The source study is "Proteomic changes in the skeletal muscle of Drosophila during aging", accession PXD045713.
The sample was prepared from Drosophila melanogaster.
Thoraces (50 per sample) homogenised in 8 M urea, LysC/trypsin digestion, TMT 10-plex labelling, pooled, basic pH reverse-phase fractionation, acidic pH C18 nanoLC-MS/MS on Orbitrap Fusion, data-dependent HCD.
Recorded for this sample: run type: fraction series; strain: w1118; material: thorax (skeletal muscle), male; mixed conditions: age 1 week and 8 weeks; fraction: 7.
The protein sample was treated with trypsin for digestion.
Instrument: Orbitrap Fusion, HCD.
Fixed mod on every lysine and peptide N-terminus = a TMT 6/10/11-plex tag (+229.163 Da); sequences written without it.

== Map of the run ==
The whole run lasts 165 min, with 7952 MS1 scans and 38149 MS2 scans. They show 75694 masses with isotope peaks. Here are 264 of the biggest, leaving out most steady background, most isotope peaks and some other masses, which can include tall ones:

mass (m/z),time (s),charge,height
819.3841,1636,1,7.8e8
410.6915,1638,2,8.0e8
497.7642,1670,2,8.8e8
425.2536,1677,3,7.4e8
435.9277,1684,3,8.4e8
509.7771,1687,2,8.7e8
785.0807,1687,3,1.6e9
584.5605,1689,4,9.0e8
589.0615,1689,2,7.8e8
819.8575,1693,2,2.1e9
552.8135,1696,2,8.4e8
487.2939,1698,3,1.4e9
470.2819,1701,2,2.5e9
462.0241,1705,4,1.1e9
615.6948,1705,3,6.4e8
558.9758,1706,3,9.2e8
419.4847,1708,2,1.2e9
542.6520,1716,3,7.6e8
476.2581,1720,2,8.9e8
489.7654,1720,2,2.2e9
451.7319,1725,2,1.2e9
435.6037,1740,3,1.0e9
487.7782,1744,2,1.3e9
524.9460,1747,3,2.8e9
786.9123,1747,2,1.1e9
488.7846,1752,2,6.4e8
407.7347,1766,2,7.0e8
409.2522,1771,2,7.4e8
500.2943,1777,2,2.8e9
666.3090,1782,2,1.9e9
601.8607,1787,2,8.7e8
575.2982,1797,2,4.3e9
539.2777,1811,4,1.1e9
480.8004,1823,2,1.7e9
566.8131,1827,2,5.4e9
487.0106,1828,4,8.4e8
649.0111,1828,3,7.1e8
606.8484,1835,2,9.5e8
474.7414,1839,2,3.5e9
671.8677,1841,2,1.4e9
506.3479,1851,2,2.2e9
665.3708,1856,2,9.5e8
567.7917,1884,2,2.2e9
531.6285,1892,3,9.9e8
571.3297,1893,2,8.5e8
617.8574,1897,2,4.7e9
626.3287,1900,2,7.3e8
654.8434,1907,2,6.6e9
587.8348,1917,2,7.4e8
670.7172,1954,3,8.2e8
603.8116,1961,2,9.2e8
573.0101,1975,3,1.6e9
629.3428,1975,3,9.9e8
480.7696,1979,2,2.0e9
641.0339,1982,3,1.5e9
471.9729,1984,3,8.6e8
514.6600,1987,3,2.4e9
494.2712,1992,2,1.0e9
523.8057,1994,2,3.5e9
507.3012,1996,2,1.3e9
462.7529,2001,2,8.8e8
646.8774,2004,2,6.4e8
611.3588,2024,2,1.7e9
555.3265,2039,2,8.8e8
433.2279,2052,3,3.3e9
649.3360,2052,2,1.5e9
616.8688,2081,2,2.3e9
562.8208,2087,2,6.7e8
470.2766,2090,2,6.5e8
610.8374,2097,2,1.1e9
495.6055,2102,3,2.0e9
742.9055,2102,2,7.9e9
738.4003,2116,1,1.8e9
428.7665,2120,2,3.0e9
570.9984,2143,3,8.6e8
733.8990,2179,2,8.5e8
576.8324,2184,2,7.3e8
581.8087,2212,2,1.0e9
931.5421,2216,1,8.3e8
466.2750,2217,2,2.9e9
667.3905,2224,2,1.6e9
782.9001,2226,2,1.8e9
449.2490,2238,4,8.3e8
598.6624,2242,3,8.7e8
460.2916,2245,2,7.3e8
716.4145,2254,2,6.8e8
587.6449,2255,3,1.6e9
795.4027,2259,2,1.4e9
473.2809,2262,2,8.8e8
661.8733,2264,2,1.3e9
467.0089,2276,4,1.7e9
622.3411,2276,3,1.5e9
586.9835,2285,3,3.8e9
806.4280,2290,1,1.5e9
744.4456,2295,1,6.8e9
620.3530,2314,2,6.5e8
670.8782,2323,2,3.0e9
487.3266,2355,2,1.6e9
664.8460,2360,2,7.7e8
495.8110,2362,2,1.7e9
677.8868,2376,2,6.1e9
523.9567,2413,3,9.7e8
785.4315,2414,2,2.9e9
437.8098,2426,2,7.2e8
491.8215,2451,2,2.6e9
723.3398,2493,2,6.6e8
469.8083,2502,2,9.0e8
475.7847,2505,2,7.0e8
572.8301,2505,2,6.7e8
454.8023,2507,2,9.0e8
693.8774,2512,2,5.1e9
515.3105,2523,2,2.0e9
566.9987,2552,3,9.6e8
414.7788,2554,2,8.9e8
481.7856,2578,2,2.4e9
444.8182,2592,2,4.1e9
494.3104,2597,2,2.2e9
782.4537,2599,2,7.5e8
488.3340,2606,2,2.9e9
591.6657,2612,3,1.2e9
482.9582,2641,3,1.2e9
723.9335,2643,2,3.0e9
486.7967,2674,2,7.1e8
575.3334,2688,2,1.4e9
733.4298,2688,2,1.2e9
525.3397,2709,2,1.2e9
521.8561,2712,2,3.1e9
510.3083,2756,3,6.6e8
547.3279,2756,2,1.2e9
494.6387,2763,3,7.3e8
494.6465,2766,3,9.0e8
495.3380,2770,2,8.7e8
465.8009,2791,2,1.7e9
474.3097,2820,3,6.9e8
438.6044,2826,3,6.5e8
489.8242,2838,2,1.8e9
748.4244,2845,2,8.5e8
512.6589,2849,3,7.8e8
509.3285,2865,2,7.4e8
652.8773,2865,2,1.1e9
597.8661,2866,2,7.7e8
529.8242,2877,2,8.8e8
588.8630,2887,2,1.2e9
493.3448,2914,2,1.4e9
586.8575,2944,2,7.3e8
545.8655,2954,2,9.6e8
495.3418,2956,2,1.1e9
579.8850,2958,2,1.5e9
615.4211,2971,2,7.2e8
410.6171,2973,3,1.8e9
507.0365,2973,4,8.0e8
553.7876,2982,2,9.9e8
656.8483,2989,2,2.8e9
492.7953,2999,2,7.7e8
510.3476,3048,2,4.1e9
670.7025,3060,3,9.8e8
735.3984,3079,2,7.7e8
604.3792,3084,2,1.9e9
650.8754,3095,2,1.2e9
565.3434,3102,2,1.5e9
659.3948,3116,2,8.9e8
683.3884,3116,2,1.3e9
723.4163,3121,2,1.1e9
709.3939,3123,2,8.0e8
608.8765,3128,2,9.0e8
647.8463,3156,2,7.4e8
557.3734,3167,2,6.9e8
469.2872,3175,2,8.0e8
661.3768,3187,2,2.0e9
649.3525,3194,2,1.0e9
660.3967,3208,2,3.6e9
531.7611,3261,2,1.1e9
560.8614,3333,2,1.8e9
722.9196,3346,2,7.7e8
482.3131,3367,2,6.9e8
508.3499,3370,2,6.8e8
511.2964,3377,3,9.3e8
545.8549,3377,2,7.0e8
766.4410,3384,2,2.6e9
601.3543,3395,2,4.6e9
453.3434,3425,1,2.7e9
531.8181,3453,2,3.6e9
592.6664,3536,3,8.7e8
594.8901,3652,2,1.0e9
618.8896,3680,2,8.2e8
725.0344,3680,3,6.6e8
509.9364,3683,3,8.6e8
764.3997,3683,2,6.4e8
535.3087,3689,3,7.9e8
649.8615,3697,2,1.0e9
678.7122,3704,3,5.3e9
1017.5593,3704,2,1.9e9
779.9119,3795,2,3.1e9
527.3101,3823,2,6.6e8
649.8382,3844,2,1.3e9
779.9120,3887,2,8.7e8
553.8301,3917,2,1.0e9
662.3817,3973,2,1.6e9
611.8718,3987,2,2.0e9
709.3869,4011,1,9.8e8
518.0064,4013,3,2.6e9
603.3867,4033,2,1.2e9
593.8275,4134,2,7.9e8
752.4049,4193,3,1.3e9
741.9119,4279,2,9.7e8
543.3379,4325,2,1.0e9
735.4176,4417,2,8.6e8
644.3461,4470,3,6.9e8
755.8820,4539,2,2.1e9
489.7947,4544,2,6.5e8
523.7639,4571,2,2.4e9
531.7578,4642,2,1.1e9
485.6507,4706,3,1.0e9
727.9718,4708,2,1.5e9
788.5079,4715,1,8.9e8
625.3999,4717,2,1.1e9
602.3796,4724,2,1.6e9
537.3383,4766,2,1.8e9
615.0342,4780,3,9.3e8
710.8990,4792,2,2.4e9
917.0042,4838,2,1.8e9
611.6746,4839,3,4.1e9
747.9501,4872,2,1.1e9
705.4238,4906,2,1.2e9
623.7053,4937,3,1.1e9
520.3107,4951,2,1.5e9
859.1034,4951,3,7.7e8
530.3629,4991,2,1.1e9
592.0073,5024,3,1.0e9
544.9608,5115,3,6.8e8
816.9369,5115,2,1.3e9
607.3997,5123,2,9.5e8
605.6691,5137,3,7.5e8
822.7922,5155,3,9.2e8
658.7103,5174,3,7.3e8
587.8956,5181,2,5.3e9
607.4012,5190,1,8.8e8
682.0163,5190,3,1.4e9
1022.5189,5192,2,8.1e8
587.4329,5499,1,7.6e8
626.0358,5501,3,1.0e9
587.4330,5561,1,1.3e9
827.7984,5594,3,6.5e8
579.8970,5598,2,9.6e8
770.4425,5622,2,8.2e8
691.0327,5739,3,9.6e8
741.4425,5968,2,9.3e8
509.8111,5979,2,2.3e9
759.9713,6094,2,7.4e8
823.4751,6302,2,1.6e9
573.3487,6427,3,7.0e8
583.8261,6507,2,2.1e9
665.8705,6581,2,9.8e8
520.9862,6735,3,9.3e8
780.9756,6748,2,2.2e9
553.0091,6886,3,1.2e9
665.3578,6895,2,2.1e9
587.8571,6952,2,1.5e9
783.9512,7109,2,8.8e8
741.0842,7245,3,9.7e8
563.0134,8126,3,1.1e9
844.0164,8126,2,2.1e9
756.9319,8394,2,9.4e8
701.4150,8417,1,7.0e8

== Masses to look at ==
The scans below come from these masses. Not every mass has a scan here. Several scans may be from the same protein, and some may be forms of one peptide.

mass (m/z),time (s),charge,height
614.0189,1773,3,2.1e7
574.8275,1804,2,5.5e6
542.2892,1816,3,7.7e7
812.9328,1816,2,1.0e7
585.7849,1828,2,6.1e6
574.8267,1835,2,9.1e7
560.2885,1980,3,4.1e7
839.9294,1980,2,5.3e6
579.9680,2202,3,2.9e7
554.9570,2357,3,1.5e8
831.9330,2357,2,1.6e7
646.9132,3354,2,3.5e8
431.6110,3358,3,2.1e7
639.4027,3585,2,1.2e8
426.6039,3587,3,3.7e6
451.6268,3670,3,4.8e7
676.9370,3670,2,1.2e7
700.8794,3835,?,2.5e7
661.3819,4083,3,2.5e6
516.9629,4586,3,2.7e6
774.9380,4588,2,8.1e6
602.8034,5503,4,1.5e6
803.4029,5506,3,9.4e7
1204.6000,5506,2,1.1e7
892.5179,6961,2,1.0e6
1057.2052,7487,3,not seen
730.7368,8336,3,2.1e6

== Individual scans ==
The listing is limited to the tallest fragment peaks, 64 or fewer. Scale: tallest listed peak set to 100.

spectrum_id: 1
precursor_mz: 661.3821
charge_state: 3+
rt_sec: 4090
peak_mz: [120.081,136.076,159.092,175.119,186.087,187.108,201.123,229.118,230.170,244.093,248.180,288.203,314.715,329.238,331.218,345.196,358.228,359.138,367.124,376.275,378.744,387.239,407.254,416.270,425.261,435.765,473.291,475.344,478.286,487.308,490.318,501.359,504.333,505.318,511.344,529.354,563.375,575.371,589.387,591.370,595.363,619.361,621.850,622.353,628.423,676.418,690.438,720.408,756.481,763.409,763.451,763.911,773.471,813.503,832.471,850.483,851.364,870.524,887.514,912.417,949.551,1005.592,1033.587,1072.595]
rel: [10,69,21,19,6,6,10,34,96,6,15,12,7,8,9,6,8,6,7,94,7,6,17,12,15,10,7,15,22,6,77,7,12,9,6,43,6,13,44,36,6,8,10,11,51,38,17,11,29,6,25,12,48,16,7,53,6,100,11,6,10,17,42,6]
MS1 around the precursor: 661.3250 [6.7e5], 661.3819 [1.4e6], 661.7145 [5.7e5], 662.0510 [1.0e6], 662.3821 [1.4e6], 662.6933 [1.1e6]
Match: VSIVQGGYVSSSVNK (0.99)
Source protein: Coronin (coro, A0A0B4KEJ7)
What each peak is: 376.275 (y1 +K), 490.318 (y2 +N), 589.387 (y3 +V), 676.418 (y4 +S), 763.451 (y5 +S), 850.483 (y6 +S), 949.551 (y7 +V), 329.238 (b1 +V), 416.270 (b2 +S), 529.354 (b3 +I), 628.423 (b4 +V), 756.481 (b5 +Q), 813.503 (b6 +G), 870.524 (b7 +G), 1033.587 (b8 +Y), 473.291 (y2-17), 832.471 (y6-18), 511.344 (b3-18), 501.359 (a3), 1005.592 (a8), 186.087 (internal-QG), 187.108 (internal-VS), 201.123 (internal-SI), 136.076 (immonium Y), 230.170 (whole tag)

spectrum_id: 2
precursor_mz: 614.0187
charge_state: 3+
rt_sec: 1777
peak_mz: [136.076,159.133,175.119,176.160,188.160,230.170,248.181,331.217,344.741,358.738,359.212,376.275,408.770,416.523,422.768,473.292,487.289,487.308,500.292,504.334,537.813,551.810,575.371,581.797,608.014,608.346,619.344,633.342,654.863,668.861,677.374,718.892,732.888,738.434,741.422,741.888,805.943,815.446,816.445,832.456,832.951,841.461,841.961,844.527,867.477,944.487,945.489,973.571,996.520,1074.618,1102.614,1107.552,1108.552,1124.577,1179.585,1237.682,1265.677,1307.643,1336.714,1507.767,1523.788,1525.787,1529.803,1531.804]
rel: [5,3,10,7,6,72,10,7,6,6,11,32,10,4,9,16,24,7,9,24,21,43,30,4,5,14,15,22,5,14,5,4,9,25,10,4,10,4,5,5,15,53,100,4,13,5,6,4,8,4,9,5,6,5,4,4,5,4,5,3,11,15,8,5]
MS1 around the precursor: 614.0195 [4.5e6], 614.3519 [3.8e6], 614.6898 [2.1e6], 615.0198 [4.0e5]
Match: EKQEEYAQK (0.99)
Source protein: La protein homolog (La, P40796)
What each peak is: 376.275 (y1 +K), 504.334 (y2 +Q), 575.371 (y3 +A), 738.434 (y4 +Y), 867.477 (y5 +E), 996.520 (y6 +E), 1124.577 (y7 +Q), 741.422 (y8^2 +K), 359.212 (b1 +E), 358.738 (b2^2 +K), 844.527 (b3 +Q), 422.768 (b3^2), 973.571 (b4 +E), 487.289 (b4^2), 1102.614 (b5 +E), 551.810 (b5^2), 1265.677 (b6 +Y), 633.342 (b6^2), 1336.714 (b7 +A), 668.861 (b7^2), 732.888 (b8^2 +Q), 487.308 (y2-17), 1107.552 (y7-17), 331.217 (a1), 1074.618 (a5), 1237.682 (a6), 608.014 (parent-18^3), 608.346 (parent-17^3), 136.076 (immonium Y), 230.170 (whole tag), 1108.552 (y7-17 M+1)

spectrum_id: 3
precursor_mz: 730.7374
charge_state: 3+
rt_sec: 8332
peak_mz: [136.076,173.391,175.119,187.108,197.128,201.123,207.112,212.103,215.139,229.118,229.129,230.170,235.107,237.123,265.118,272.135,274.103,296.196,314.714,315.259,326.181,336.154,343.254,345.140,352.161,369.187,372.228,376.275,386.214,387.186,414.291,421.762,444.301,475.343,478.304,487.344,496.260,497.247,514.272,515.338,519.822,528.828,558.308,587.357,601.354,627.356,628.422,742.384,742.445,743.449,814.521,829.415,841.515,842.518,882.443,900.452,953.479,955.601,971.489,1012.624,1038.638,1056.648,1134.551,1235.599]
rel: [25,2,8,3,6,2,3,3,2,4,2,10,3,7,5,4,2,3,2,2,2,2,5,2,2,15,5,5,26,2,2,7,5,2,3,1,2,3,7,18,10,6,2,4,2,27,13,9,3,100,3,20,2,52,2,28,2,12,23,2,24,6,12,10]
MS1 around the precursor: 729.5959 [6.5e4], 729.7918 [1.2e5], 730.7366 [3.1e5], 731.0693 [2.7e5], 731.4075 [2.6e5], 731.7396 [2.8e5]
Match: LTAIDVLTYAASDLQPNR (0.99)
Source protein: U5 small nuclear ribonucleoprotein 200 kDa helicase (Brr2, Q9VUV9)
What each peak is: 175.119 (y1 +R), 386.214 (y3 +PN), 514.272 (y4 +Q), 627.356 (y5 +L), 742.384 (y6 +D), 829.415 (y7 +S), 900.452 (y8 +A), 971.489 (y9 +A), 1134.551 (y10 +Y), 1235.599 (y11 +T), 343.254 (b1 +L), 444.301 (b2 +T), 515.338 (b3 +A), 628.422 (b4 +I), 743.449 (b5 +D), 842.518 (b6 +V), 955.601 (b7 +L), 1056.648 (b8 +T), 272.135 (y2-17), 369.187 (y3-17), 496.260 (y4-18), 497.247 (y4-17), 882.443 (y8-18), 953.479 (y9-18), 1038.638 (b8-18), 315.259 (a1), 487.344 (a3), 814.521 (a6), 197.128 (internal-LT-18), 201.123 (internal-ID-28), 207.112 (internal-YA-28), 212.103 (internal-PN), 215.139 (internal-LT), 229.118 (internal-ID), 235.107 (internal-YA), 237.123 (internal-TY-28), 265.118 (internal-TY), 274.103 (internal-ASD), 336.154 (internal-TYA), 345.140 (internal-AASD), 387.186 (internal-ASDL), 136.076 (immonium Y), 230.170 (whole tag)

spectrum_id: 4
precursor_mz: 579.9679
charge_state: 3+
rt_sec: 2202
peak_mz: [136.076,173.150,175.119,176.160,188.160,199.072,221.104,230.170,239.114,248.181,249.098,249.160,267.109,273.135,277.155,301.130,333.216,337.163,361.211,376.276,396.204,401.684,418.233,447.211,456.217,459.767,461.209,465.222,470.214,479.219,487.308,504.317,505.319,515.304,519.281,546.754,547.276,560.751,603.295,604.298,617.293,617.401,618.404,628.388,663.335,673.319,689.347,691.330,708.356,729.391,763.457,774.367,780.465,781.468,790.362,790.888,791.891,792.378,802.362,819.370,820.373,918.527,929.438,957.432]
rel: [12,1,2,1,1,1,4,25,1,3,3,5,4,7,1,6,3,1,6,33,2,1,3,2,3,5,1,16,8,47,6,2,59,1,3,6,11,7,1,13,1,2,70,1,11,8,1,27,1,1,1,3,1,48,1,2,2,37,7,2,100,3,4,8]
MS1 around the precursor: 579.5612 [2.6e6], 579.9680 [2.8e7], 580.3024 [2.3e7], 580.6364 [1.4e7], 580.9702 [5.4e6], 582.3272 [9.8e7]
Match: MGEGSEHYIEK (0.99)
Source protein: Neuroglian (Nrg, P20241)
What each peak is: 376.276 (y1 +K), 505.319 (y2 +E), 618.404 (y3 +I), 781.468 (y4 +Y), 918.527 (y5 +H), 459.767 (y5^2), 689.347 (y10^2), 361.211 (b1 +M), 418.233 (b2 +G), 547.276 (b3 +E), 604.298 (b4 +G), 691.330 (b5 +S), 820.373 (b6 +E), 957.432 (b7 +H), 479.219 (b7^2), 560.751 (b8^2 +Y), 617.293 (b9^2 +I), 487.308 (y2-18), 763.457 (y4-18), 673.319 (b5-18), 802.362 (b6-18), 470.214 (b7-18^2), 333.216 (a1), 519.281 (a3), 663.335 (a5), 792.378 (a6), 929.438 (a7), 239.114 (internal-EH-28), 249.098 (internal-EH-18), 249.160 (internal-YI-28), 267.109 (internal-EH), 273.135 (internal-HY-28), 277.155 (internal-YI), 301.130 (internal-HY), 136.076 (immonium Y), 230.170 (whole tag)

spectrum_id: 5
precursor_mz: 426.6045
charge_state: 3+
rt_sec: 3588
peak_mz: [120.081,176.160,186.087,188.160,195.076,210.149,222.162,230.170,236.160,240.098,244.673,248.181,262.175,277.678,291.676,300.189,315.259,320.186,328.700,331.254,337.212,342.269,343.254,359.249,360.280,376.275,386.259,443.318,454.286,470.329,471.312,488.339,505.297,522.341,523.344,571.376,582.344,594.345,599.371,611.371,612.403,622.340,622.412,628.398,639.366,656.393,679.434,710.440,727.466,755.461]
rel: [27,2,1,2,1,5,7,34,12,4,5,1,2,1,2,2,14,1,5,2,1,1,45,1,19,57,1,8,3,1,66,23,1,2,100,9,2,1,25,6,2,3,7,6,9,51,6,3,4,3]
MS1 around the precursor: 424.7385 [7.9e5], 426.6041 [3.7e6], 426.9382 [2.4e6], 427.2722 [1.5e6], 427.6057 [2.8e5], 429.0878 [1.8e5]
Match: LQQGVFK (0.99)
Source protein: Chitinase-like protein Idgf5 (Idgf5, Q8T0R7)
What each peak is: 376.275 (y1 +K), 523.344 (y2 +F), 262.175 (y2^2), 622.412 (y3 +V), 679.434 (y4 +G), 343.254 (b1 +L), 471.312 (b2 +Q), 599.371 (b3 +Q), 656.393 (b4 +G), 755.461 (b5 +V), 359.249 (y1-17), 454.286 (b2-17), 582.344 (b3-17), 639.366 (b4-17), 315.259 (a1), 443.318 (a2), 571.376 (a3), 628.398 (a4), 727.466 (a5), 186.087 (internal-QG), 120.081 (immonium F), 230.170 (whole tag)

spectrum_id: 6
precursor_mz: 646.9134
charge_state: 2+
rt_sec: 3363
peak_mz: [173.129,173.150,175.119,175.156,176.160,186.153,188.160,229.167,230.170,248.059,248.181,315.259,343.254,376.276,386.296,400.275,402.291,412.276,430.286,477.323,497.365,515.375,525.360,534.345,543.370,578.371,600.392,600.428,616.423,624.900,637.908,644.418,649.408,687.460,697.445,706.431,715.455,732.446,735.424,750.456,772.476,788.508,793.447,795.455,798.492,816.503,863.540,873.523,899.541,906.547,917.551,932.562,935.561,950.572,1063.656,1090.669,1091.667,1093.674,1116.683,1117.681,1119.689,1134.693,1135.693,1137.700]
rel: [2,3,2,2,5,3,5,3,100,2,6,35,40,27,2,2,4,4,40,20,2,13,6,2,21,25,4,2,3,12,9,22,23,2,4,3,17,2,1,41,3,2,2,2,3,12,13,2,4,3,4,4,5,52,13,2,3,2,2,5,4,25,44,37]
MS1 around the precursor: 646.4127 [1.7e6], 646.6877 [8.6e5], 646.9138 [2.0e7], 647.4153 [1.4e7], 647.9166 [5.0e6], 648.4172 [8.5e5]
Match: ISITATTK (0.99)
Source protein: Neuroglian (Nrg, P20241)
What each peak is: 376.276 (y1 +K), 477.323 (y2 +T), 578.371 (y3 +T), 649.408 (y4 +A), 750.456 (y5 +T), 863.540 (y6 +I), 950.572 (y7 +S), 343.254 (b1 +I), 430.286 (b2 +S), 543.370 (b3 +I), 644.418 (b4 +T), 715.455 (b5 +A), 816.503 (b6 +T), 917.551 (b7 +T), 732.446 (y5-18), 932.562 (y7-18), 412.276 (b2-18), 525.360 (b3-18), 697.445 (b5-18), 798.492 (b6-18), 899.541 (b7-18), 315.259 (a1), 402.291 (a2), 515.375 (a3), 616.423 (a4), 687.460 (a5), 788.508 (a6), 637.908 (parent-18^2), 230.170 (whole tag)

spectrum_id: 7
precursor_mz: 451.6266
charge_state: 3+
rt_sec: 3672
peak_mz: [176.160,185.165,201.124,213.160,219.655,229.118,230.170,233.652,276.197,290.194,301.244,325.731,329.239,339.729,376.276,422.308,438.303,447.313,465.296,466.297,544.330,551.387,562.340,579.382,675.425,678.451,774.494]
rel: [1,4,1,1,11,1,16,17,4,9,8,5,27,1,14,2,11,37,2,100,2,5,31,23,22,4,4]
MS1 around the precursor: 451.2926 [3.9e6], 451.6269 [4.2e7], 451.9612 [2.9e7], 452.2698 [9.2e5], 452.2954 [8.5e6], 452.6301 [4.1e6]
Match: VHLVLDAK (0.99)
Source protein: Pyrimidodiazepine synthase (se, Q9VSL3)
What each peak is: 376.276 (y1 +K), 447.313 (y2 +A), 562.340 (y3 +D), 675.425 (y4 +L), 774.494 (y5 +V), 329.239 (b1 +V), 466.297 (b2 +H), 233.652 (b2^2), 579.382 (b3 +L), 290.194 (b3^2), 678.451 (b4 +V), 339.729 (b4^2), 544.330 (y3-18), 301.244 (a1), 438.303 (a2), 551.387 (a3), 185.165 (internal-LV-28), 201.124 (internal-LD-28), 213.160 (internal-LV), 229.118 (internal-LD), 230.170 (whole tag)

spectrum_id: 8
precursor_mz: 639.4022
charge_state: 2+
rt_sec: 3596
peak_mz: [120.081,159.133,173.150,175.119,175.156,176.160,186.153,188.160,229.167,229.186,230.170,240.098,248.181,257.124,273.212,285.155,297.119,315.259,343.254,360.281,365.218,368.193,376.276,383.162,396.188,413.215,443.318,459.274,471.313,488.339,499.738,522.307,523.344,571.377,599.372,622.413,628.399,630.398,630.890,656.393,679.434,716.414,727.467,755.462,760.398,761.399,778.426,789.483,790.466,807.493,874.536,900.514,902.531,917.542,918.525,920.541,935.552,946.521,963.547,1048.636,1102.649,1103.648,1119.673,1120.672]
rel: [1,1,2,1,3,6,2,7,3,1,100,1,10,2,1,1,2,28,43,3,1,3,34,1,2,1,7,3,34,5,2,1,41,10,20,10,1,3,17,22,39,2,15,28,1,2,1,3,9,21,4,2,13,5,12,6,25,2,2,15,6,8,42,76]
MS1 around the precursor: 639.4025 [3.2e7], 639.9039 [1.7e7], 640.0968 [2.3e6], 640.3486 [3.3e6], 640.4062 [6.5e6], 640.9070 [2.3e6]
Same neutral mass as scan 5, in a different charge state and at about the same time. Shared peaks include scan 5's b2, b3, b4, b5, y1, y2, y3 and y4.
Match: LQQGVFK (0.99)
Source protein: Chitinase-like protein Idgf5 (Idgf5, Q8T0R7)
What each peak is: 376.276 (y1 +K), 523.344 (y2 +F), 622.413 (y3 +V), 679.434 (y4 +G), 807.493 (y5 +Q), 935.552 (y6 +Q), 343.254 (b1 +L), 471.313 (b2 +Q), 599.372 (b3 +Q), 656.393 (b4 +G), 755.462 (b5 +V), 902.531 (b6 +F), 790.466 (y5-17), 918.525 (y6-17), 315.259 (a1), 443.318 (a2), 571.377 (a3), 628.399 (a4), 727.467 (a5), 874.536 (a6), 630.398 (parent-18^2), 630.890 (parent-17^2), 257.124 (internal-QQ), 285.155 (internal-QGV), 413.215 (internal-QQGV), 120.081 (immonium F), 230.170 (whole tag)

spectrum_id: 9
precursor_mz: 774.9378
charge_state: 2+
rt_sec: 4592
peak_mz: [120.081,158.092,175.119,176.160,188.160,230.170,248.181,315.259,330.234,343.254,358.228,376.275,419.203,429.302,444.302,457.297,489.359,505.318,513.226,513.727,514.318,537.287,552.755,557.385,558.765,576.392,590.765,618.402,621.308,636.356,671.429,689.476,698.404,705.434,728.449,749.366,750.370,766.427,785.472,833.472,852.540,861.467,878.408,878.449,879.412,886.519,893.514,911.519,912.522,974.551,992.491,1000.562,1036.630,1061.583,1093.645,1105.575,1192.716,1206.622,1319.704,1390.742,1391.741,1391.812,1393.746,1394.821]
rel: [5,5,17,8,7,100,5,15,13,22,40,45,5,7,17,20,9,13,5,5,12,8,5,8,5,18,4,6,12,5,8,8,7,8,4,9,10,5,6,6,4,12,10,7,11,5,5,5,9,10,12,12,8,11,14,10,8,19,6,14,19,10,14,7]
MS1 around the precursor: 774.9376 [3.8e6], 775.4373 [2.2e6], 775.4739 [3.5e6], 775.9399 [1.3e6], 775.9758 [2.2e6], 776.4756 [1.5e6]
Match: LTLNGGTNLNFR (0.99)
Source protein: LD27406p (Dmel\CG8531, Q7K0W1)
What each peak is: 175.119 (y1 +R), 878.449 (y8), 992.491 (y9 +N), 1105.575 (y10 +L), 1206.622 (y11 +T), 343.254 (b1 +L), 444.302 (b2 +T), 557.385 (b3 +L), 671.429 (b4 +N), 728.449 (b5 +G), 785.472 (b6 +G), 886.519 (b7 +T), 1000.562 (b8 +N), 158.092 (y1-17), 419.203 (y3-17), 315.259 (a1), 766.427 (parent-17^2), 120.081 (immonium F), 230.170 (whole tag)
Probable second peptide in the scan: QVGPSYLSIK [z=2] - 376.275 (y1), 457.297 (b2), 489.359 (y2), 514.318 (b3), 576.392 (y3), 689.476 (y4), 698.404 (b5), 852.540 (y5), 861.467 (b6), 974.551 (b7), 1036.630 (y7), 1061.583 (b8), 1093.645 (y8), 1192.716 (y9)

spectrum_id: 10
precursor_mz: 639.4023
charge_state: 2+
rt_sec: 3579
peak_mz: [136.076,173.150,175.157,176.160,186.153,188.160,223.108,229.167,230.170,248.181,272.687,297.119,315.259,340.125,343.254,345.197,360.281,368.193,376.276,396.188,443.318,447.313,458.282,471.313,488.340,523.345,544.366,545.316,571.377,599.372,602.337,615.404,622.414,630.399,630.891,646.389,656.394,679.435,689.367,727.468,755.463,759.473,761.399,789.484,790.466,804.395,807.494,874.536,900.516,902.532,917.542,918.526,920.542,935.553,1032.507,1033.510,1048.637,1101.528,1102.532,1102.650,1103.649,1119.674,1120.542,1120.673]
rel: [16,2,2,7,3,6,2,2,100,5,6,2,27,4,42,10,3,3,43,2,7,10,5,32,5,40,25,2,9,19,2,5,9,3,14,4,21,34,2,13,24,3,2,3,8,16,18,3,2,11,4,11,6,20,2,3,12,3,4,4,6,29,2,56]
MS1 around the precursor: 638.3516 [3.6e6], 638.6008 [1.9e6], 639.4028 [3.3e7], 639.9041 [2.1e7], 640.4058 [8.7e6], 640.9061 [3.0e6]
The same precursor as scan 8 and at about the same time. Recurring here: that scan's b5, b6, y1, y2, y3, y4, y5 and y6.
Match: LQQGVFK (0.99)
Source protein: Chitinase-like protein Idgf5 (Idgf5, Q8T0R7)
What each peak is: 376.276 (y1 +K), 523.345 (y2 +F), 622.414 (y3 +V), 679.435 (y4 +G), 807.494 (y5 +Q), 935.553 (y6 +Q), 343.254 (b1 +L), 471.313 (b2 +Q), 599.372 (b3 +Q), 656.394 (b4 +G), 755.463 (b5 +V), 902.532 (b6 +F), 790.466 (y5-17), 918.526 (y6-17), 315.259 (a1), 443.318 (a2), 571.377 (a3), 727.468 (a5), 874.536 (a6), 630.399 (parent-18^2), 630.891 (parent-17^2), 230.170 (whole tag)

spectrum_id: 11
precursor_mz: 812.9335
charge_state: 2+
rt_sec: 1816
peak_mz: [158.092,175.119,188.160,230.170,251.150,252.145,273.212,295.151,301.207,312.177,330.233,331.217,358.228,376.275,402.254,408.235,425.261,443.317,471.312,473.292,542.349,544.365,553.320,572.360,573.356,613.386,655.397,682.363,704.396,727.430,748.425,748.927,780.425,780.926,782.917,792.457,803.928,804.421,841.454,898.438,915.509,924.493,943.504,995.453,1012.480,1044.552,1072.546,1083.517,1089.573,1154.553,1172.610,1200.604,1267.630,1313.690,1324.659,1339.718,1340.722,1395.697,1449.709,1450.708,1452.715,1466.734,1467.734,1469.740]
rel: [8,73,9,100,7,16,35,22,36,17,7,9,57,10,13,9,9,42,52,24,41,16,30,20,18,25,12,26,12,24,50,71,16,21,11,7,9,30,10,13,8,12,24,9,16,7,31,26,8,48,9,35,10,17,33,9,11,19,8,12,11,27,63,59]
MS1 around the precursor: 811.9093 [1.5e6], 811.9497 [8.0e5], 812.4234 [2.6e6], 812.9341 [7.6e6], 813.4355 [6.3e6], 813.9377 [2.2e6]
Match: AGIAANSEEQLHR (0.99)
Source protein: Uncharacterized protein, isoform E (Dmel\CG7231, Q9VLU9)
What each peak is: 175.119 (y1 +R), 312.177 (y2 +H), 425.261 (y3 +L), 553.320 (y4 +Q), 682.363 (y5 +E), 898.438 (y7 +SE), 1012.480 (y8 +N), 1083.517 (y9 +A), 1154.553 (y10 +A), 1267.630 (y11 +I), 1324.659 (y12 +G), 301.207 (b1 +A), 358.228 (b2 +G), 471.312 (b3 +I), 542.349 (b4 +A), 613.386 (b5 +A), 727.430 (b6 +N), 943.504 (b8 +SE), 1072.546 (b9 +E), 1200.604 (b10 +Q), 1313.690 (b11 +L), 158.092 (y1-17), 295.151 (y2-17), 408.235 (y3-17), 995.453 (y8-17), 273.212 (a1), 330.233 (a2), 443.317 (a3), 915.509 (a8), 1044.552 (a9), 1172.610 (a10), 803.928 (parent-18^2), 804.421 (parent-17^2), 251.150 (internal-LH), 230.170 (whole tag)

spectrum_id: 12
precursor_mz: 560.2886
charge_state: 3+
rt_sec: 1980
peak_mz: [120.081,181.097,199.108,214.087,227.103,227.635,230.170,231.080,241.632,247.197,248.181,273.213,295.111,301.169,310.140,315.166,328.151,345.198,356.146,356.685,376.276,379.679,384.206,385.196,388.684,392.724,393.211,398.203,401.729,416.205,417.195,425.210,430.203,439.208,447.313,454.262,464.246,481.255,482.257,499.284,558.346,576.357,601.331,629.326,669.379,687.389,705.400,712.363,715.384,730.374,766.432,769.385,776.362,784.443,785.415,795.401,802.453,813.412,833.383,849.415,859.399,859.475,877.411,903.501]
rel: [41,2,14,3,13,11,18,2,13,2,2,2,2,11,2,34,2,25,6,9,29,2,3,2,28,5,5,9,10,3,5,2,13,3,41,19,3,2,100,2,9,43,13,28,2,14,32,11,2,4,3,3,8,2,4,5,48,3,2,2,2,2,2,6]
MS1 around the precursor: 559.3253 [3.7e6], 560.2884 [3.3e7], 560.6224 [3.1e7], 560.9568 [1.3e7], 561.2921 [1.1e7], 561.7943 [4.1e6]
Match: DHFM(ox)TPEEAK (0.99)
Source protein: ATP-dependent Clp protease proteolytic subunit (CG5045, A0AN48)
What each peak is: 376.276 (y1 +K), 447.313 (y2 +A), 576.357 (y3 +E), 705.400 (y4 +E), 802.453 (y5 +P), 401.729 (y5^2), 903.501 (y6 +T), 345.198 (b1 +D), 482.257 (b2 +H), 241.632 (b2^2), 629.326 (b3 +F), 315.166 (b3^2), 776.362 (b4 +M(ox)), 388.684 (b4^2), 877.411 (b5 +T), 439.208 (b5^2), 558.346 (y3-18), 687.389 (y4-18), 784.443 (y5-18), 392.724 (y5-18^2), 464.246 (b2-18), 712.363 (b4-64), 379.679 (b4-18^2), 813.412 (b5-64), 859.399 (b5-18), 430.203 (b5-18^2), 454.262 (a2), 601.331 (a3), 849.415 (a5), 181.097 (internal-TP-18), 199.108 (internal-TP), 227.103 (internal-PE), 295.111 (internal-FM(ox)), 310.140 (internal-TPE-18), 328.151 (internal-TPE), 356.146 (internal-PEE), 120.081 (immonium F), 230.170 (whole tag)

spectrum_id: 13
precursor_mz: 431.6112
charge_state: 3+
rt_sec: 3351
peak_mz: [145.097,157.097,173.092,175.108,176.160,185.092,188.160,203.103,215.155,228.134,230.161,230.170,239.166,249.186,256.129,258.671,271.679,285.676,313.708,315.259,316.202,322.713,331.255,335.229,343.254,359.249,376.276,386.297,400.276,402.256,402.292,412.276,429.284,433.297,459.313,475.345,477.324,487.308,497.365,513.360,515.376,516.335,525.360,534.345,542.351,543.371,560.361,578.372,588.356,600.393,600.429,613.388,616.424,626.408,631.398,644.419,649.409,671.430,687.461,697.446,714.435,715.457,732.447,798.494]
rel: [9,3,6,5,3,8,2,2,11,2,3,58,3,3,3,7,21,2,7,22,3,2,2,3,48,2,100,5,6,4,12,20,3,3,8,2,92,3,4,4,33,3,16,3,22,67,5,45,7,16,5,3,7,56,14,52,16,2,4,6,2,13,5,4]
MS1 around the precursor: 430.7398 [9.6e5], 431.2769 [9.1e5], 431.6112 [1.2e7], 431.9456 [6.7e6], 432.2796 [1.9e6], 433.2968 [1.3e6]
Same neutral mass as scan 6, at another charge and at about the same time. Shared peaks include that scan's b1, b3, b4, b5, y1, y2, y3 and y4.
Match: ISITATTK (0.99)
Source protein: Neuroglian (Nrg, P20241)
What each peak is: 376.276 (y1 +K), 477.324 (y2 +T), 239.166 (y2^2), 578.372 (y3 +T), 649.409 (y4 +A), 343.254 (b1 +I), 543.371 (b3 +SI), 644.419 (b4 +T), 715.457 (b5 +A), 359.249 (y1-17), 459.313 (y2-18), 230.161 (y2-18^2), 560.361 (y3-18), 631.398 (y4-18), 316.202 (y4-18^2), 732.447 (y5-18), 412.276 (b2-18), 525.360 (b3-18), 626.408 (b4-18), 697.446 (b5-18), 798.494 (b6-18), 315.259 (a1), 402.292 (a2), 515.376 (a3), 616.424 (a4), 687.461 (a5), 145.097 (internal-TA-28), 173.092 (internal-TA), 175.108 (internal-TT-28), 185.092 (internal-TT-18), 203.103 (internal-TT), 230.170 (whole tag)

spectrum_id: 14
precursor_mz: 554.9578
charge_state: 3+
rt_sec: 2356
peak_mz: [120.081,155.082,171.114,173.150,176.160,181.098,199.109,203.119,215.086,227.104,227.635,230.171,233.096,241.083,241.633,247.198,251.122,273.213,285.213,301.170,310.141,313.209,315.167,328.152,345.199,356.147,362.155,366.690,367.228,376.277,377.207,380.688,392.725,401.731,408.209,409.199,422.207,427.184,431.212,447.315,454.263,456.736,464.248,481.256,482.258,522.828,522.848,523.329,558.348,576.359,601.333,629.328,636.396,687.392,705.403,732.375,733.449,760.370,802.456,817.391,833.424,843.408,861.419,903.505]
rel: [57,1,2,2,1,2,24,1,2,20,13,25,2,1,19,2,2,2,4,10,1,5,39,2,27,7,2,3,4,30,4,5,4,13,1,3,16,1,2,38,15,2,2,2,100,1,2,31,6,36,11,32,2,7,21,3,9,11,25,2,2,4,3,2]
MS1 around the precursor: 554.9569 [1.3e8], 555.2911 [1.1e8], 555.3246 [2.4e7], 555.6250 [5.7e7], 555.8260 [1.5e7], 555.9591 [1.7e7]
Against scan 12, the neutral mass is about 15.99 Da lighter. The peaks in common include scan 12's b3^2, y1, y2, y3, y4, y5, y5^2 and y6. Shifted by that mass, divided by the ion's charge: that scan's b4 to 760.370, b4^2 to 380.688, b5 to 861.419, b5^2 to 431.212.
Match: DHFMTPEEAK (0.99)
Source protein: ATP-dependent Clp protease proteolytic subunit (CG5045, A0AN48)
What each peak is: 376.277 (y1 +K), 447.315 (y2 +A), 576.359 (y3 +E), 705.403 (y4 +E), 802.456 (y5 +P), 401.731 (y5^2), 903.505 (y6 +T), 345.199 (b1 +D), 482.258 (b2 +H), 241.633 (b2^2), 629.328 (b3 +F), 315.167 (b3^2), 760.370 (b4 +M), 380.688 (b4^2), 861.419 (b5 +T), 431.212 (b5^2), 558.348 (y3-18), 687.392 (y4-18), 392.725 (y5-18^2), 464.248 (b2-18), 843.408 (b5-18), 422.207 (b5-18^2), 454.263 (a2), 601.333 (a3), 732.375 (a4), 833.424 (a5), 171.114 (internal-TP-28), 181.098 (internal-TP-18), 199.109 (internal-TP), 215.086 (internal-MT-18), 227.104 (internal-PE), 233.096 (internal-MT), 310.141 (internal-TPE-18), 328.152 (internal-TPE), 356.147 (internal-PEE), 427.184 (internal-PEEA), 120.081 (immonium F), 230.171 (whole tag)

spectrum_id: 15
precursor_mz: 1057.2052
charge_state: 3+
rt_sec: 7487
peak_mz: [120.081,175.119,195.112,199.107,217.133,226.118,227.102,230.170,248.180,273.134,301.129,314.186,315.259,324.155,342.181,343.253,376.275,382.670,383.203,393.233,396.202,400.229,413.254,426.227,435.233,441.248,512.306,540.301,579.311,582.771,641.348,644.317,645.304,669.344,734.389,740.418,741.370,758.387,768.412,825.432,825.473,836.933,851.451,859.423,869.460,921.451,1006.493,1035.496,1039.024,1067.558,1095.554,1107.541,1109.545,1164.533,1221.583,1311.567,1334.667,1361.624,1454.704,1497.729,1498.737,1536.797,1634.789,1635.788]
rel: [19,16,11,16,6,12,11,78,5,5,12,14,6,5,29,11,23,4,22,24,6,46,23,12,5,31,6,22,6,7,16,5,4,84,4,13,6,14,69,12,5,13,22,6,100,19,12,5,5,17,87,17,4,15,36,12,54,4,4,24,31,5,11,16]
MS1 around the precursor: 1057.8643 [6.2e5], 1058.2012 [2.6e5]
Match: YFEVTPEPPFVHYINTFQTTEPQR (0.90)
Source protein: Coronin (coro, A0A0B4KEJ7)
What each peak is: 175.119 (y1 +R), 400.229 (y3 +PQ), 859.423 (y7), 1006.493 (y8 +F), 1107.541 (y9 +T), 1221.583 (y10 +N), 1334.667 (y11 +I), 1497.729 (y12 +Y), 1634.789 (y13 +H), 393.233 (b1 +Y), 540.301 (b2 +F), 669.344 (b3 +E), 768.412 (b4 +V), 869.460 (b5 +T), 1095.554 (b7 +PE), 836.933 (b12^2), 383.203 (y3-17), 851.451 (b5-18), 512.306 (a2), 641.348 (a3), 740.418 (a4), 1067.558 (a7), 195.112 (internal-PP), 199.107 (internal-TP), 226.118 (internal-PQ), 227.102 (internal-PE), 273.134 (internal-HY-28), 301.129 (internal-HY), 324.155 (internal-PEP), 342.181 (internal-PPF), 441.248 (internal-PPFV), 644.317 (internal-PFVHY), 741.370 (internal-PPFVHY), 120.081 (immonium F), 230.170 (whole tag), 1498.737 (y12 M+1), 1635.788 (y13 M+1)

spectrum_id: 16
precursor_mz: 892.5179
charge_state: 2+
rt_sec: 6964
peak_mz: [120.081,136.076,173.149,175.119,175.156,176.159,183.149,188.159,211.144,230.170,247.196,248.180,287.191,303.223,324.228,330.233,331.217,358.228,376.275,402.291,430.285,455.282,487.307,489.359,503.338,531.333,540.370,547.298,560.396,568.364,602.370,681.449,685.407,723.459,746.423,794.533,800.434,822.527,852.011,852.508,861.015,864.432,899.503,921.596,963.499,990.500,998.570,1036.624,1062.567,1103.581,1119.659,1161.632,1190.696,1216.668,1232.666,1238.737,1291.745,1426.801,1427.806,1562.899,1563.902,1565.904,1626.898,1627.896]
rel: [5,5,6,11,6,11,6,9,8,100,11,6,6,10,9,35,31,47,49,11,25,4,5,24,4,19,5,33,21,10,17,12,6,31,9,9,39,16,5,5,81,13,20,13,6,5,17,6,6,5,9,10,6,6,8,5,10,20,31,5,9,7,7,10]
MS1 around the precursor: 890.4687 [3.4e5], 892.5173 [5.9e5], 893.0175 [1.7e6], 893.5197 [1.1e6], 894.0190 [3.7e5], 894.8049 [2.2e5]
Match: QPILINTIDVWSR (0.50); QPILLNTIDVWSR (0.50)
The I/L forms fit the peaks equally well.
Source protein: SD03094p (mop, Q960G3)
What each peak is, taking the likeliest candidate: 175.119 (y1 +R), 547.298 (y4 +VWS), 990.500 (y8), 1103.581 (y9 +I), 1216.668 (y10 +L), 1426.801 (y12 +PI), 358.228 (b1 +Q), 455.282 (b2 +P), 568.364 (b3 +I), 681.449 (b4 +L), 794.533 (b5 +I), 330.233 (a1), 540.370 (a3), 324.228 (internal-PIL), 230.170 (whole tag), 1427.806 (y12 M+1)
Probable second peptide in the scan: TVTAM(ox)DVVYALK [z=2] - 376.275 (y1), 430.285 (b2), 489.359 (y2), 531.333 (b3), 560.396 (y3), 602.370 (b4), 723.459 (y4), 822.527 (y5), 864.432 (b6), 921.596 (y6), 963.499 (b7), 1036.624 (y7), 1062.567 (b8)

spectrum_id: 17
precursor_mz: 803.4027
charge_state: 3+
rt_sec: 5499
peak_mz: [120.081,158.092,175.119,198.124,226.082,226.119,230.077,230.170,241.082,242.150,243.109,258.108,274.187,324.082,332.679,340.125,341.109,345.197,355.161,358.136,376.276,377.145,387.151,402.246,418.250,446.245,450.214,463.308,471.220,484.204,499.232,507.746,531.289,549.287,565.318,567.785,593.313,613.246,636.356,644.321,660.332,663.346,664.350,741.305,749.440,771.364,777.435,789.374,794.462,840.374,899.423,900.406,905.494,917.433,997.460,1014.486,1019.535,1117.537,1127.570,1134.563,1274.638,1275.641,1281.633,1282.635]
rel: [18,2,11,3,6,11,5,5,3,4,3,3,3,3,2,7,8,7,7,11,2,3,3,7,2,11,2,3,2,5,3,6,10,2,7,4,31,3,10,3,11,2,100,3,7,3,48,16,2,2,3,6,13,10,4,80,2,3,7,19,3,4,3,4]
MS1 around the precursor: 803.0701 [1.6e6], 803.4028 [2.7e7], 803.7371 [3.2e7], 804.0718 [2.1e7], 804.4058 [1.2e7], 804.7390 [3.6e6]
Match: DTFAIQNDFLPQEEEQVR (0.99)
Source protein: GEO01805p1 (SkpB, Q7KJ69)
What each peak is: 175.119 (y1 +R), 274.187 (y2 +V), 402.246 (y3 +Q), 531.289 (y4 +E), 660.332 (y5 +E), 789.374 (y6 +E), 917.433 (y7 +Q), 1014.486 (y8 +P), 507.746 (y8^2), 1127.570 (y9 +L), 1274.638 (y10 +F), 345.197 (b1 +D), 446.245 (b2 +T), 593.313 (b3 +F), 664.350 (b4 +A), 777.435 (b5 +I), 905.494 (b6 +Q), 1019.535 (b7 +N), 1134.563 (b8 +D), 1281.633 (b9 +F), 158.092 (y1-17), 771.364 (y6-18), 899.423 (y7-18), 900.406 (y7-17), 450.214 (y7-18^2), 997.460 (y8-17), 499.232 (y8-17^2), 1117.537 (b8-17), 418.250 (a2), 565.318 (a3), 636.356 (a4), 749.440 (a5), 198.124 (internal-PQ-28), 226.119 (internal-PQ), 230.077 (internal-ND), 242.150 (internal-IQ), 243.109 (internal-QN), 258.108 (internal-QE), 355.161 (internal-PQE), 358.136 (internal-QND), 377.145 (internal-NDF), 387.151 (internal-QEE), 471.220 (internal-IQND), 484.204 (internal-PQEE), 613.246 (internal-PQEEE), 741.305 (internal-PQEEEQ), 120.081 (immonium F), 230.170 (whole tag), 1275.641 (y10 M+1), 1282.635 (b9 M+1)

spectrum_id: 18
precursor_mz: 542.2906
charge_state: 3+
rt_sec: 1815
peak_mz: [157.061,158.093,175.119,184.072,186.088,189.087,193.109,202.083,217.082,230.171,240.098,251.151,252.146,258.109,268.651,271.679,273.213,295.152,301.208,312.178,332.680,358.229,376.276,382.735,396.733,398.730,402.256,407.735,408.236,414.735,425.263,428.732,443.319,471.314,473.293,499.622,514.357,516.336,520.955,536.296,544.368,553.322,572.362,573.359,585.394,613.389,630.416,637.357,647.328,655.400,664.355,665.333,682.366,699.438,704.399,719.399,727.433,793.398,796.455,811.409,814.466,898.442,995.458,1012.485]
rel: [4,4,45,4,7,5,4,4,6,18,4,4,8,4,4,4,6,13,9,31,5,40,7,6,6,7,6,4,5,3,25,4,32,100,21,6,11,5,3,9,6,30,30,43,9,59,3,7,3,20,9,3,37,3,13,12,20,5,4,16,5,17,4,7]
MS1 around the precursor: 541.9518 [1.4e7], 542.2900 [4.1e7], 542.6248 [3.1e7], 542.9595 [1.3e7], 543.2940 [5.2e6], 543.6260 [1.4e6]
Same neutral mass as scan 11, in a different charge state and at about the same time. Shared peaks include that scan's b6, y1, y2, y3, y4, y5, y7 and y8.
Match: AGIAANSEEQLHR (0.99)
Source protein: Uncharacterized protein, isoform E (Dmel\CG7231, Q9VLU9)
What each peak is: 175.119 (y1 +R), 312.178 (y2 +H), 425.263 (y3 +L), 553.322 (y4 +Q), 682.366 (y5 +E), 811.409 (y6 +E), 898.442 (y7 +S), 1012.485 (y8 +N), 301.208 (b1 +A), 358.229 (b2 +G), 471.314 (b3 +I), 613.389 (b5 +AA), 727.433 (b6 +N), 814.466 (b7 +S), 158.093 (y1-17), 295.152 (y2-17), 408.236 (y3-17), 268.651 (y4-17^2), 664.355 (y5-18), 665.333 (y5-17), 332.680 (y5-18^2), 793.398 (y6-18), 995.458 (y8-17), 796.455 (b7-18), 273.213 (a1), 443.319 (a3), 585.394 (a5), 699.438 (a6), 184.072 (internal-NS-18), 186.088 (internal-AN), 189.087 (internal-SE-28), 202.083 (internal-NS), 217.082 (internal-SE), 240.098 (internal-EQ-18), 251.151 (internal-LH), 258.109 (internal-EQ), 230.171 (whole tag)

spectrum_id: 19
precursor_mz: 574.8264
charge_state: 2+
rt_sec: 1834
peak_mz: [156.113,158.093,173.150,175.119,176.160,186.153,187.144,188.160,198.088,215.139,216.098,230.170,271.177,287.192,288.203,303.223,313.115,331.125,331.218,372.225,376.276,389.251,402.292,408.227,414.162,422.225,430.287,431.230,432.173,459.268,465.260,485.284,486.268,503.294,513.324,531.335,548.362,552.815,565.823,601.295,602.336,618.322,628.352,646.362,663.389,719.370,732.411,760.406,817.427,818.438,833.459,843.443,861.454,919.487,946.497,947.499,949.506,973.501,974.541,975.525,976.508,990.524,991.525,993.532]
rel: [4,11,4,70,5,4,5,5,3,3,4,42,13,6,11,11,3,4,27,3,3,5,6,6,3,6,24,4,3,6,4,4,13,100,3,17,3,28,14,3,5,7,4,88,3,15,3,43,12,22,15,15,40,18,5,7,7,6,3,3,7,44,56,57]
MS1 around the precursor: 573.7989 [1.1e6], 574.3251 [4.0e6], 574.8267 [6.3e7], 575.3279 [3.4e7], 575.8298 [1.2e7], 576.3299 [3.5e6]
Match: TVTDNTIR (0.99)
Source protein: Neuroglian (Nrg, P20241)
What each peak is: 175.119 (y1 +R), 288.203 (y2 +I), 389.251 (y3 +T), 503.294 (y4 +N), 618.322 (y5 +D), 719.370 (y6 +T), 818.438 (y7 +V), 331.218 (b1 +T), 430.287 (b2 +V), 531.335 (b3 +T), 646.362 (b4 +D), 760.406 (b5 +N), 861.454 (b6 +T), 974.541 (b7 +I), 158.093 (y1-17), 271.177 (y2-17), 372.225 (y3-17), 485.284 (y4-18), 486.268 (y4-17), 601.295 (y5-17), 513.324 (b3-18), 628.352 (b4-18), 843.443 (b6-18), 303.223 (a1), 402.292 (a2), 732.411 (a5), 833.459 (a6), 565.823 (parent-18^2), 187.144 (internal-TI-28), 198.088 (internal-NT-18), 215.139 (internal-TI), 216.098 (internal-NT), 313.115 (internal-TDN-18), 331.125 (internal-TDN), 432.173 (internal-TDNT), 230.170 (whole tag)

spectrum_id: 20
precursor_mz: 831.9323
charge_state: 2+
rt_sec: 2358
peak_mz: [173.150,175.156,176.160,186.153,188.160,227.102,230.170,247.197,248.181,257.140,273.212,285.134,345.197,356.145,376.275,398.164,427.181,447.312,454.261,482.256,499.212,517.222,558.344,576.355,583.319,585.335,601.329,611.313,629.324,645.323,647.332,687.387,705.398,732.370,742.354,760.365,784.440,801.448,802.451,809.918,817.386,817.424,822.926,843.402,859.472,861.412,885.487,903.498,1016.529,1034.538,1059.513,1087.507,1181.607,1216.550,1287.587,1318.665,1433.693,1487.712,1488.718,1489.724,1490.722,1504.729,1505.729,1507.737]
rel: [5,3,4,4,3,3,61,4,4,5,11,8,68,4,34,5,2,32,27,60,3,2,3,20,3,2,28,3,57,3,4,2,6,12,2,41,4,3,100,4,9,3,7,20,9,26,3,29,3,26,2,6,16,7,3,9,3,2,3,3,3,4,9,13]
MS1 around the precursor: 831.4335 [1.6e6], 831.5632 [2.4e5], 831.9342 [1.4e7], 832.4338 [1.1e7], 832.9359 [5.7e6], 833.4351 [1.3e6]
The same neutral mass as scan 14, in a different charge state and at about the same time. The peaks in common include that scan's b4, b5, y1, y2, y3, y4, y5 and y6.
Match: DHFMTPEEAK (0.99)
Source protein: ATP-dependent Clp protease proteolytic subunit (CG5045, A0AN48)
What each peak is: 376.275 (y1 +K), 447.312 (y2 +A), 576.355 (y3 +E), 705.398 (y4 +E), 802.451 (y5 +P), 903.498 (y6 +T), 1034.538 (y7 +M), 1181.607 (y8 +F), 1318.665 (y9 +H), 345.197 (b1 +D), 482.256 (b2 +H), 629.324 (b3 +F), 760.365 (b4 +M), 861.412 (b5 +T), 1087.507 (b7 +PE), 1216.550 (b8 +E), 1287.587 (b9 +A), 558.344 (y3-18), 687.387 (y4-18), 784.440 (y5-18), 885.487 (y6-18), 1016.529 (y7-18), 611.313 (b3-18), 742.354 (b4-18), 843.402 (b5-18), 454.261 (a2), 601.329 (a3), 732.370 (a4), 1059.513 (a7), 822.926 (parent-18^2), 227.102 (internal-PE), 257.140 (internal-HF-28), 285.134 (internal-HF), 356.145 (internal-PEE), 427.181 (internal-PEEA), 517.222 (internal-HFMT), 230.170 (whole tag)

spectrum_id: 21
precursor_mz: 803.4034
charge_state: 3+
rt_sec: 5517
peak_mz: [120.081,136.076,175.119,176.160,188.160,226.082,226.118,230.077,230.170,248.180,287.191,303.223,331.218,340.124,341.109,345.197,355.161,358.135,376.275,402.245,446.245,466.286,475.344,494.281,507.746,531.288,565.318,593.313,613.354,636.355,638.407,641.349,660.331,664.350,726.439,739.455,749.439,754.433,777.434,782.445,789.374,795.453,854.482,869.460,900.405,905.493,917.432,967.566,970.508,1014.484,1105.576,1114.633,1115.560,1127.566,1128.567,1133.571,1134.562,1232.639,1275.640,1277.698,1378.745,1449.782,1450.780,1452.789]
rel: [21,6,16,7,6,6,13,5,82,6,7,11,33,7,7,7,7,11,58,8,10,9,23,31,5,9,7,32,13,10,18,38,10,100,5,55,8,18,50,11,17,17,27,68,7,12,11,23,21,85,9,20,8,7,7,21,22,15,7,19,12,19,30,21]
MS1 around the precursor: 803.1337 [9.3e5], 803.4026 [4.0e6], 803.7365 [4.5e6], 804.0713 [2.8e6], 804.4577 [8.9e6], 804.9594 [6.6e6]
Same precursor as scan 17 and at about the same time. Shared peaks include that scan's y3, y4, y5, y6, y7, y8, y8^2 and y9.
Match: DTFAIQNDFLPQEEEQVR (0.99)
Source protein: GEO01805p1 (SkpB, Q7KJ69)
What each peak is: 175.119 (y1 +R), 402.245 (y3 +QV), 531.288 (y4 +E), 660.331 (y5 +E), 789.374 (y6 +E), 917.432 (y7 +Q), 1014.484 (y8 +P), 507.746 (y8^2), 1127.566 (y9 +L), 345.197 (b1 +D), 446.245 (b2 +T), 593.313 (b3 +F), 664.350 (b4 +A), 777.434 (b5 +I), 905.493 (b6 +Q), 1134.562 (b8 +ND), 900.405 (y7-17), 565.318 (a3), 636.355 (a4), 749.439 (a5), 355.161 (internal-PQE), 358.135 (internal-QND), 120.081 (immonium F), 230.170 (whole tag), 1128.567 (y9 M+1)

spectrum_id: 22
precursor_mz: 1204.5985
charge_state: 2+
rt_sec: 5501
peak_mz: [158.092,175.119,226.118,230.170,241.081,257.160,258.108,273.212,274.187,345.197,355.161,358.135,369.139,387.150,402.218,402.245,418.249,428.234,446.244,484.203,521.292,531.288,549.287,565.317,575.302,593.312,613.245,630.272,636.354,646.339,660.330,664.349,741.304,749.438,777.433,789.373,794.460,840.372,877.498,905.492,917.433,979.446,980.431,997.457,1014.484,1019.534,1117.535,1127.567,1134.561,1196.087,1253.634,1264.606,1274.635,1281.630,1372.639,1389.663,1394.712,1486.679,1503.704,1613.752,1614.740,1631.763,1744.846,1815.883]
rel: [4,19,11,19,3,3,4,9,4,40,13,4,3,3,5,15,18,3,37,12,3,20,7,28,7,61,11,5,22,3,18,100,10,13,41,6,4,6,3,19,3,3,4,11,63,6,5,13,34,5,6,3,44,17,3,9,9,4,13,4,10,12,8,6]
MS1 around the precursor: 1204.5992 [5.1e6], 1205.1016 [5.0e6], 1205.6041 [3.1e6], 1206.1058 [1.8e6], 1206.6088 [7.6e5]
The same neutral mass as scan 17, in a different charge state and at about the same time. Recurring here: that scan's y3, y4, y5, y6, y7, y8, y9 and y10.
Match: DTFAIQNDFLPQEEEQVR (0.99)
Source protein: GEO01805p1 (SkpB, Q7KJ69)
What each peak is: 175.119 (y1 +R), 274.187 (y2 +V), 402.245 (y3 +Q), 531.288 (y4 +E), 660.330 (y5 +E), 789.373 (y6 +E), 917.433 (y7 +Q), 1014.484 (y8 +P), 1127.567 (y9 +L), 1274.635 (y10 +F), 1389.663 (y11 +D), 1503.704 (y12 +N), 1631.763 (y13 +Q), 1744.846 (y14 +I), 1815.883 (y15 +A), 345.197 (b1 +D), 446.244 (b2 +T), 593.312 (b3 +F), 664.349 (b4 +A), 777.433 (b5 +I), 905.492 (b6 +Q), 1019.534 (b7 +N), 1134.561 (b8 +D), 1281.630 (b9 +F), 1394.712 (b10 +L), 158.092 (y1-17), 257.160 (y2-17), 997.457 (y8-17), 1372.639 (y11-17), 1486.679 (y12-17), 1613.752 (y13-18), 1614.740 (y13-17), 428.234 (b2-18), 575.302 (b3-18), 646.339 (b4-18), 1117.535 (b8-17), 1264.606 (b9-17), 418.249 (a2), 565.317 (a3), 636.354 (a4), 749.438 (a5), 877.498 (a6), 1253.634 (a9), 1196.087 (parent-17^2), 226.118 (internal-PQ), 258.108 (internal-QE), 355.161 (internal-PQE), 358.135 (internal-QND), 369.139 (internal-QEE-18), 387.150 (internal-QEE), 484.203 (internal-PQEE), 613.245 (internal-PQEEE), 741.304 (internal-PQEEEQ), 230.170 (whole tag)

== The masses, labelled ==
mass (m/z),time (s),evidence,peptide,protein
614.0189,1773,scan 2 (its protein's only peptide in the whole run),EKQEEYAQK,La (rests on one peptide)
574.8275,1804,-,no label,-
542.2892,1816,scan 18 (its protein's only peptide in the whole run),AGIAANSEEQLHR,"Uncharacterized protein, isoform E (Q9VLU9) (rests on one peptide)"
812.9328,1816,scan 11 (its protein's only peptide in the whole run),AGIAANSEEQLHR,"Uncharacterized protein, isoform E (Q9VLU9) (rests on one peptide)"
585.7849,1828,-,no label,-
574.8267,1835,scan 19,TVTDNTIR,Nrg
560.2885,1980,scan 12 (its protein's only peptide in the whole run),DHFM(ox)TPEEAK,ATP-dependent Clp protease proteolytic subunit (A0AN48) (rests on one peptide)
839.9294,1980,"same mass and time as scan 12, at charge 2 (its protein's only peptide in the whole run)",DHFM(ox)TPEEAK,ATP-dependent Clp protease proteolytic subunit (A0AN48) (rests on one peptide)
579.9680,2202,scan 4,MGEGSEHYIEK,Nrg
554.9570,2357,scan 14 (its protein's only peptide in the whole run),DHFMTPEEAK,ATP-dependent Clp protease proteolytic subunit (A0AN48) (rests on one peptide)
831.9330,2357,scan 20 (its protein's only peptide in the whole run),DHFMTPEEAK,ATP-dependent Clp protease proteolytic subunit (A0AN48) (rests on one peptide)
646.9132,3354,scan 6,ISITATTK,Nrg
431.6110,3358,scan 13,ISITATTK,Nrg
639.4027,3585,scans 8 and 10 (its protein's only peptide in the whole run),LQQGVFK,Idgf5 (rests on one peptide)
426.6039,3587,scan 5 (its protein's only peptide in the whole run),LQQGVFK,Idgf5 (rests on one peptide)
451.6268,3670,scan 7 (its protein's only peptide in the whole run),VHLVLDAK,se (rests on one peptide)
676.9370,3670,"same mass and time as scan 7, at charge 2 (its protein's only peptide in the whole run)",VHLVLDAK,se (rests on one peptide)
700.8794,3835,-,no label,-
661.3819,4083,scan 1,VSIVQGGYVSSSVNK,coro
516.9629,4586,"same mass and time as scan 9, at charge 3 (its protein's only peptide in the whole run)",LTLNGGTNLNFR,LD27406p (Q7K0W1) (rests on one peptide)
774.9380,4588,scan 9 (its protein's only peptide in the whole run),LTLNGGTNLNFR,LD27406p (Q7K0W1) (rests on one peptide)
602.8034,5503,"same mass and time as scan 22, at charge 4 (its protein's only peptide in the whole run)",DTFAIQNDFLPQEEEQVR,SkpB (rests on one peptide)
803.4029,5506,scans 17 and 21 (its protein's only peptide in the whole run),DTFAIQNDFLPQEEEQVR,SkpB (rests on one peptide)
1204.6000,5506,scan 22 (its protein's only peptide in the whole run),DTFAIQNDFLPQEEEQVR,SkpB (rests on one peptide)
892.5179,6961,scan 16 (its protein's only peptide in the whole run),QPILINTIDVWSR (I or L uncertain),mop (rests on one peptide)
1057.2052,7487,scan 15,YFEVTPEPPFVHYINTFQTTEPQR,coro
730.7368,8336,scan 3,LTAIDVLTYAASDLQPNR,Brr2

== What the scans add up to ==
- Scans 1 and 15: 2 peptides of Coronin (coro, A0A0B4KEJ7). These scans cover residues 291-314 and 394-408 of its 535 residues.
- Scans 4, 6, 13 and 19: 3 peptides of Neuroglian (Nrg, P20241). These scans cover residues 389-396 and 993-1011 of its 1302 residues.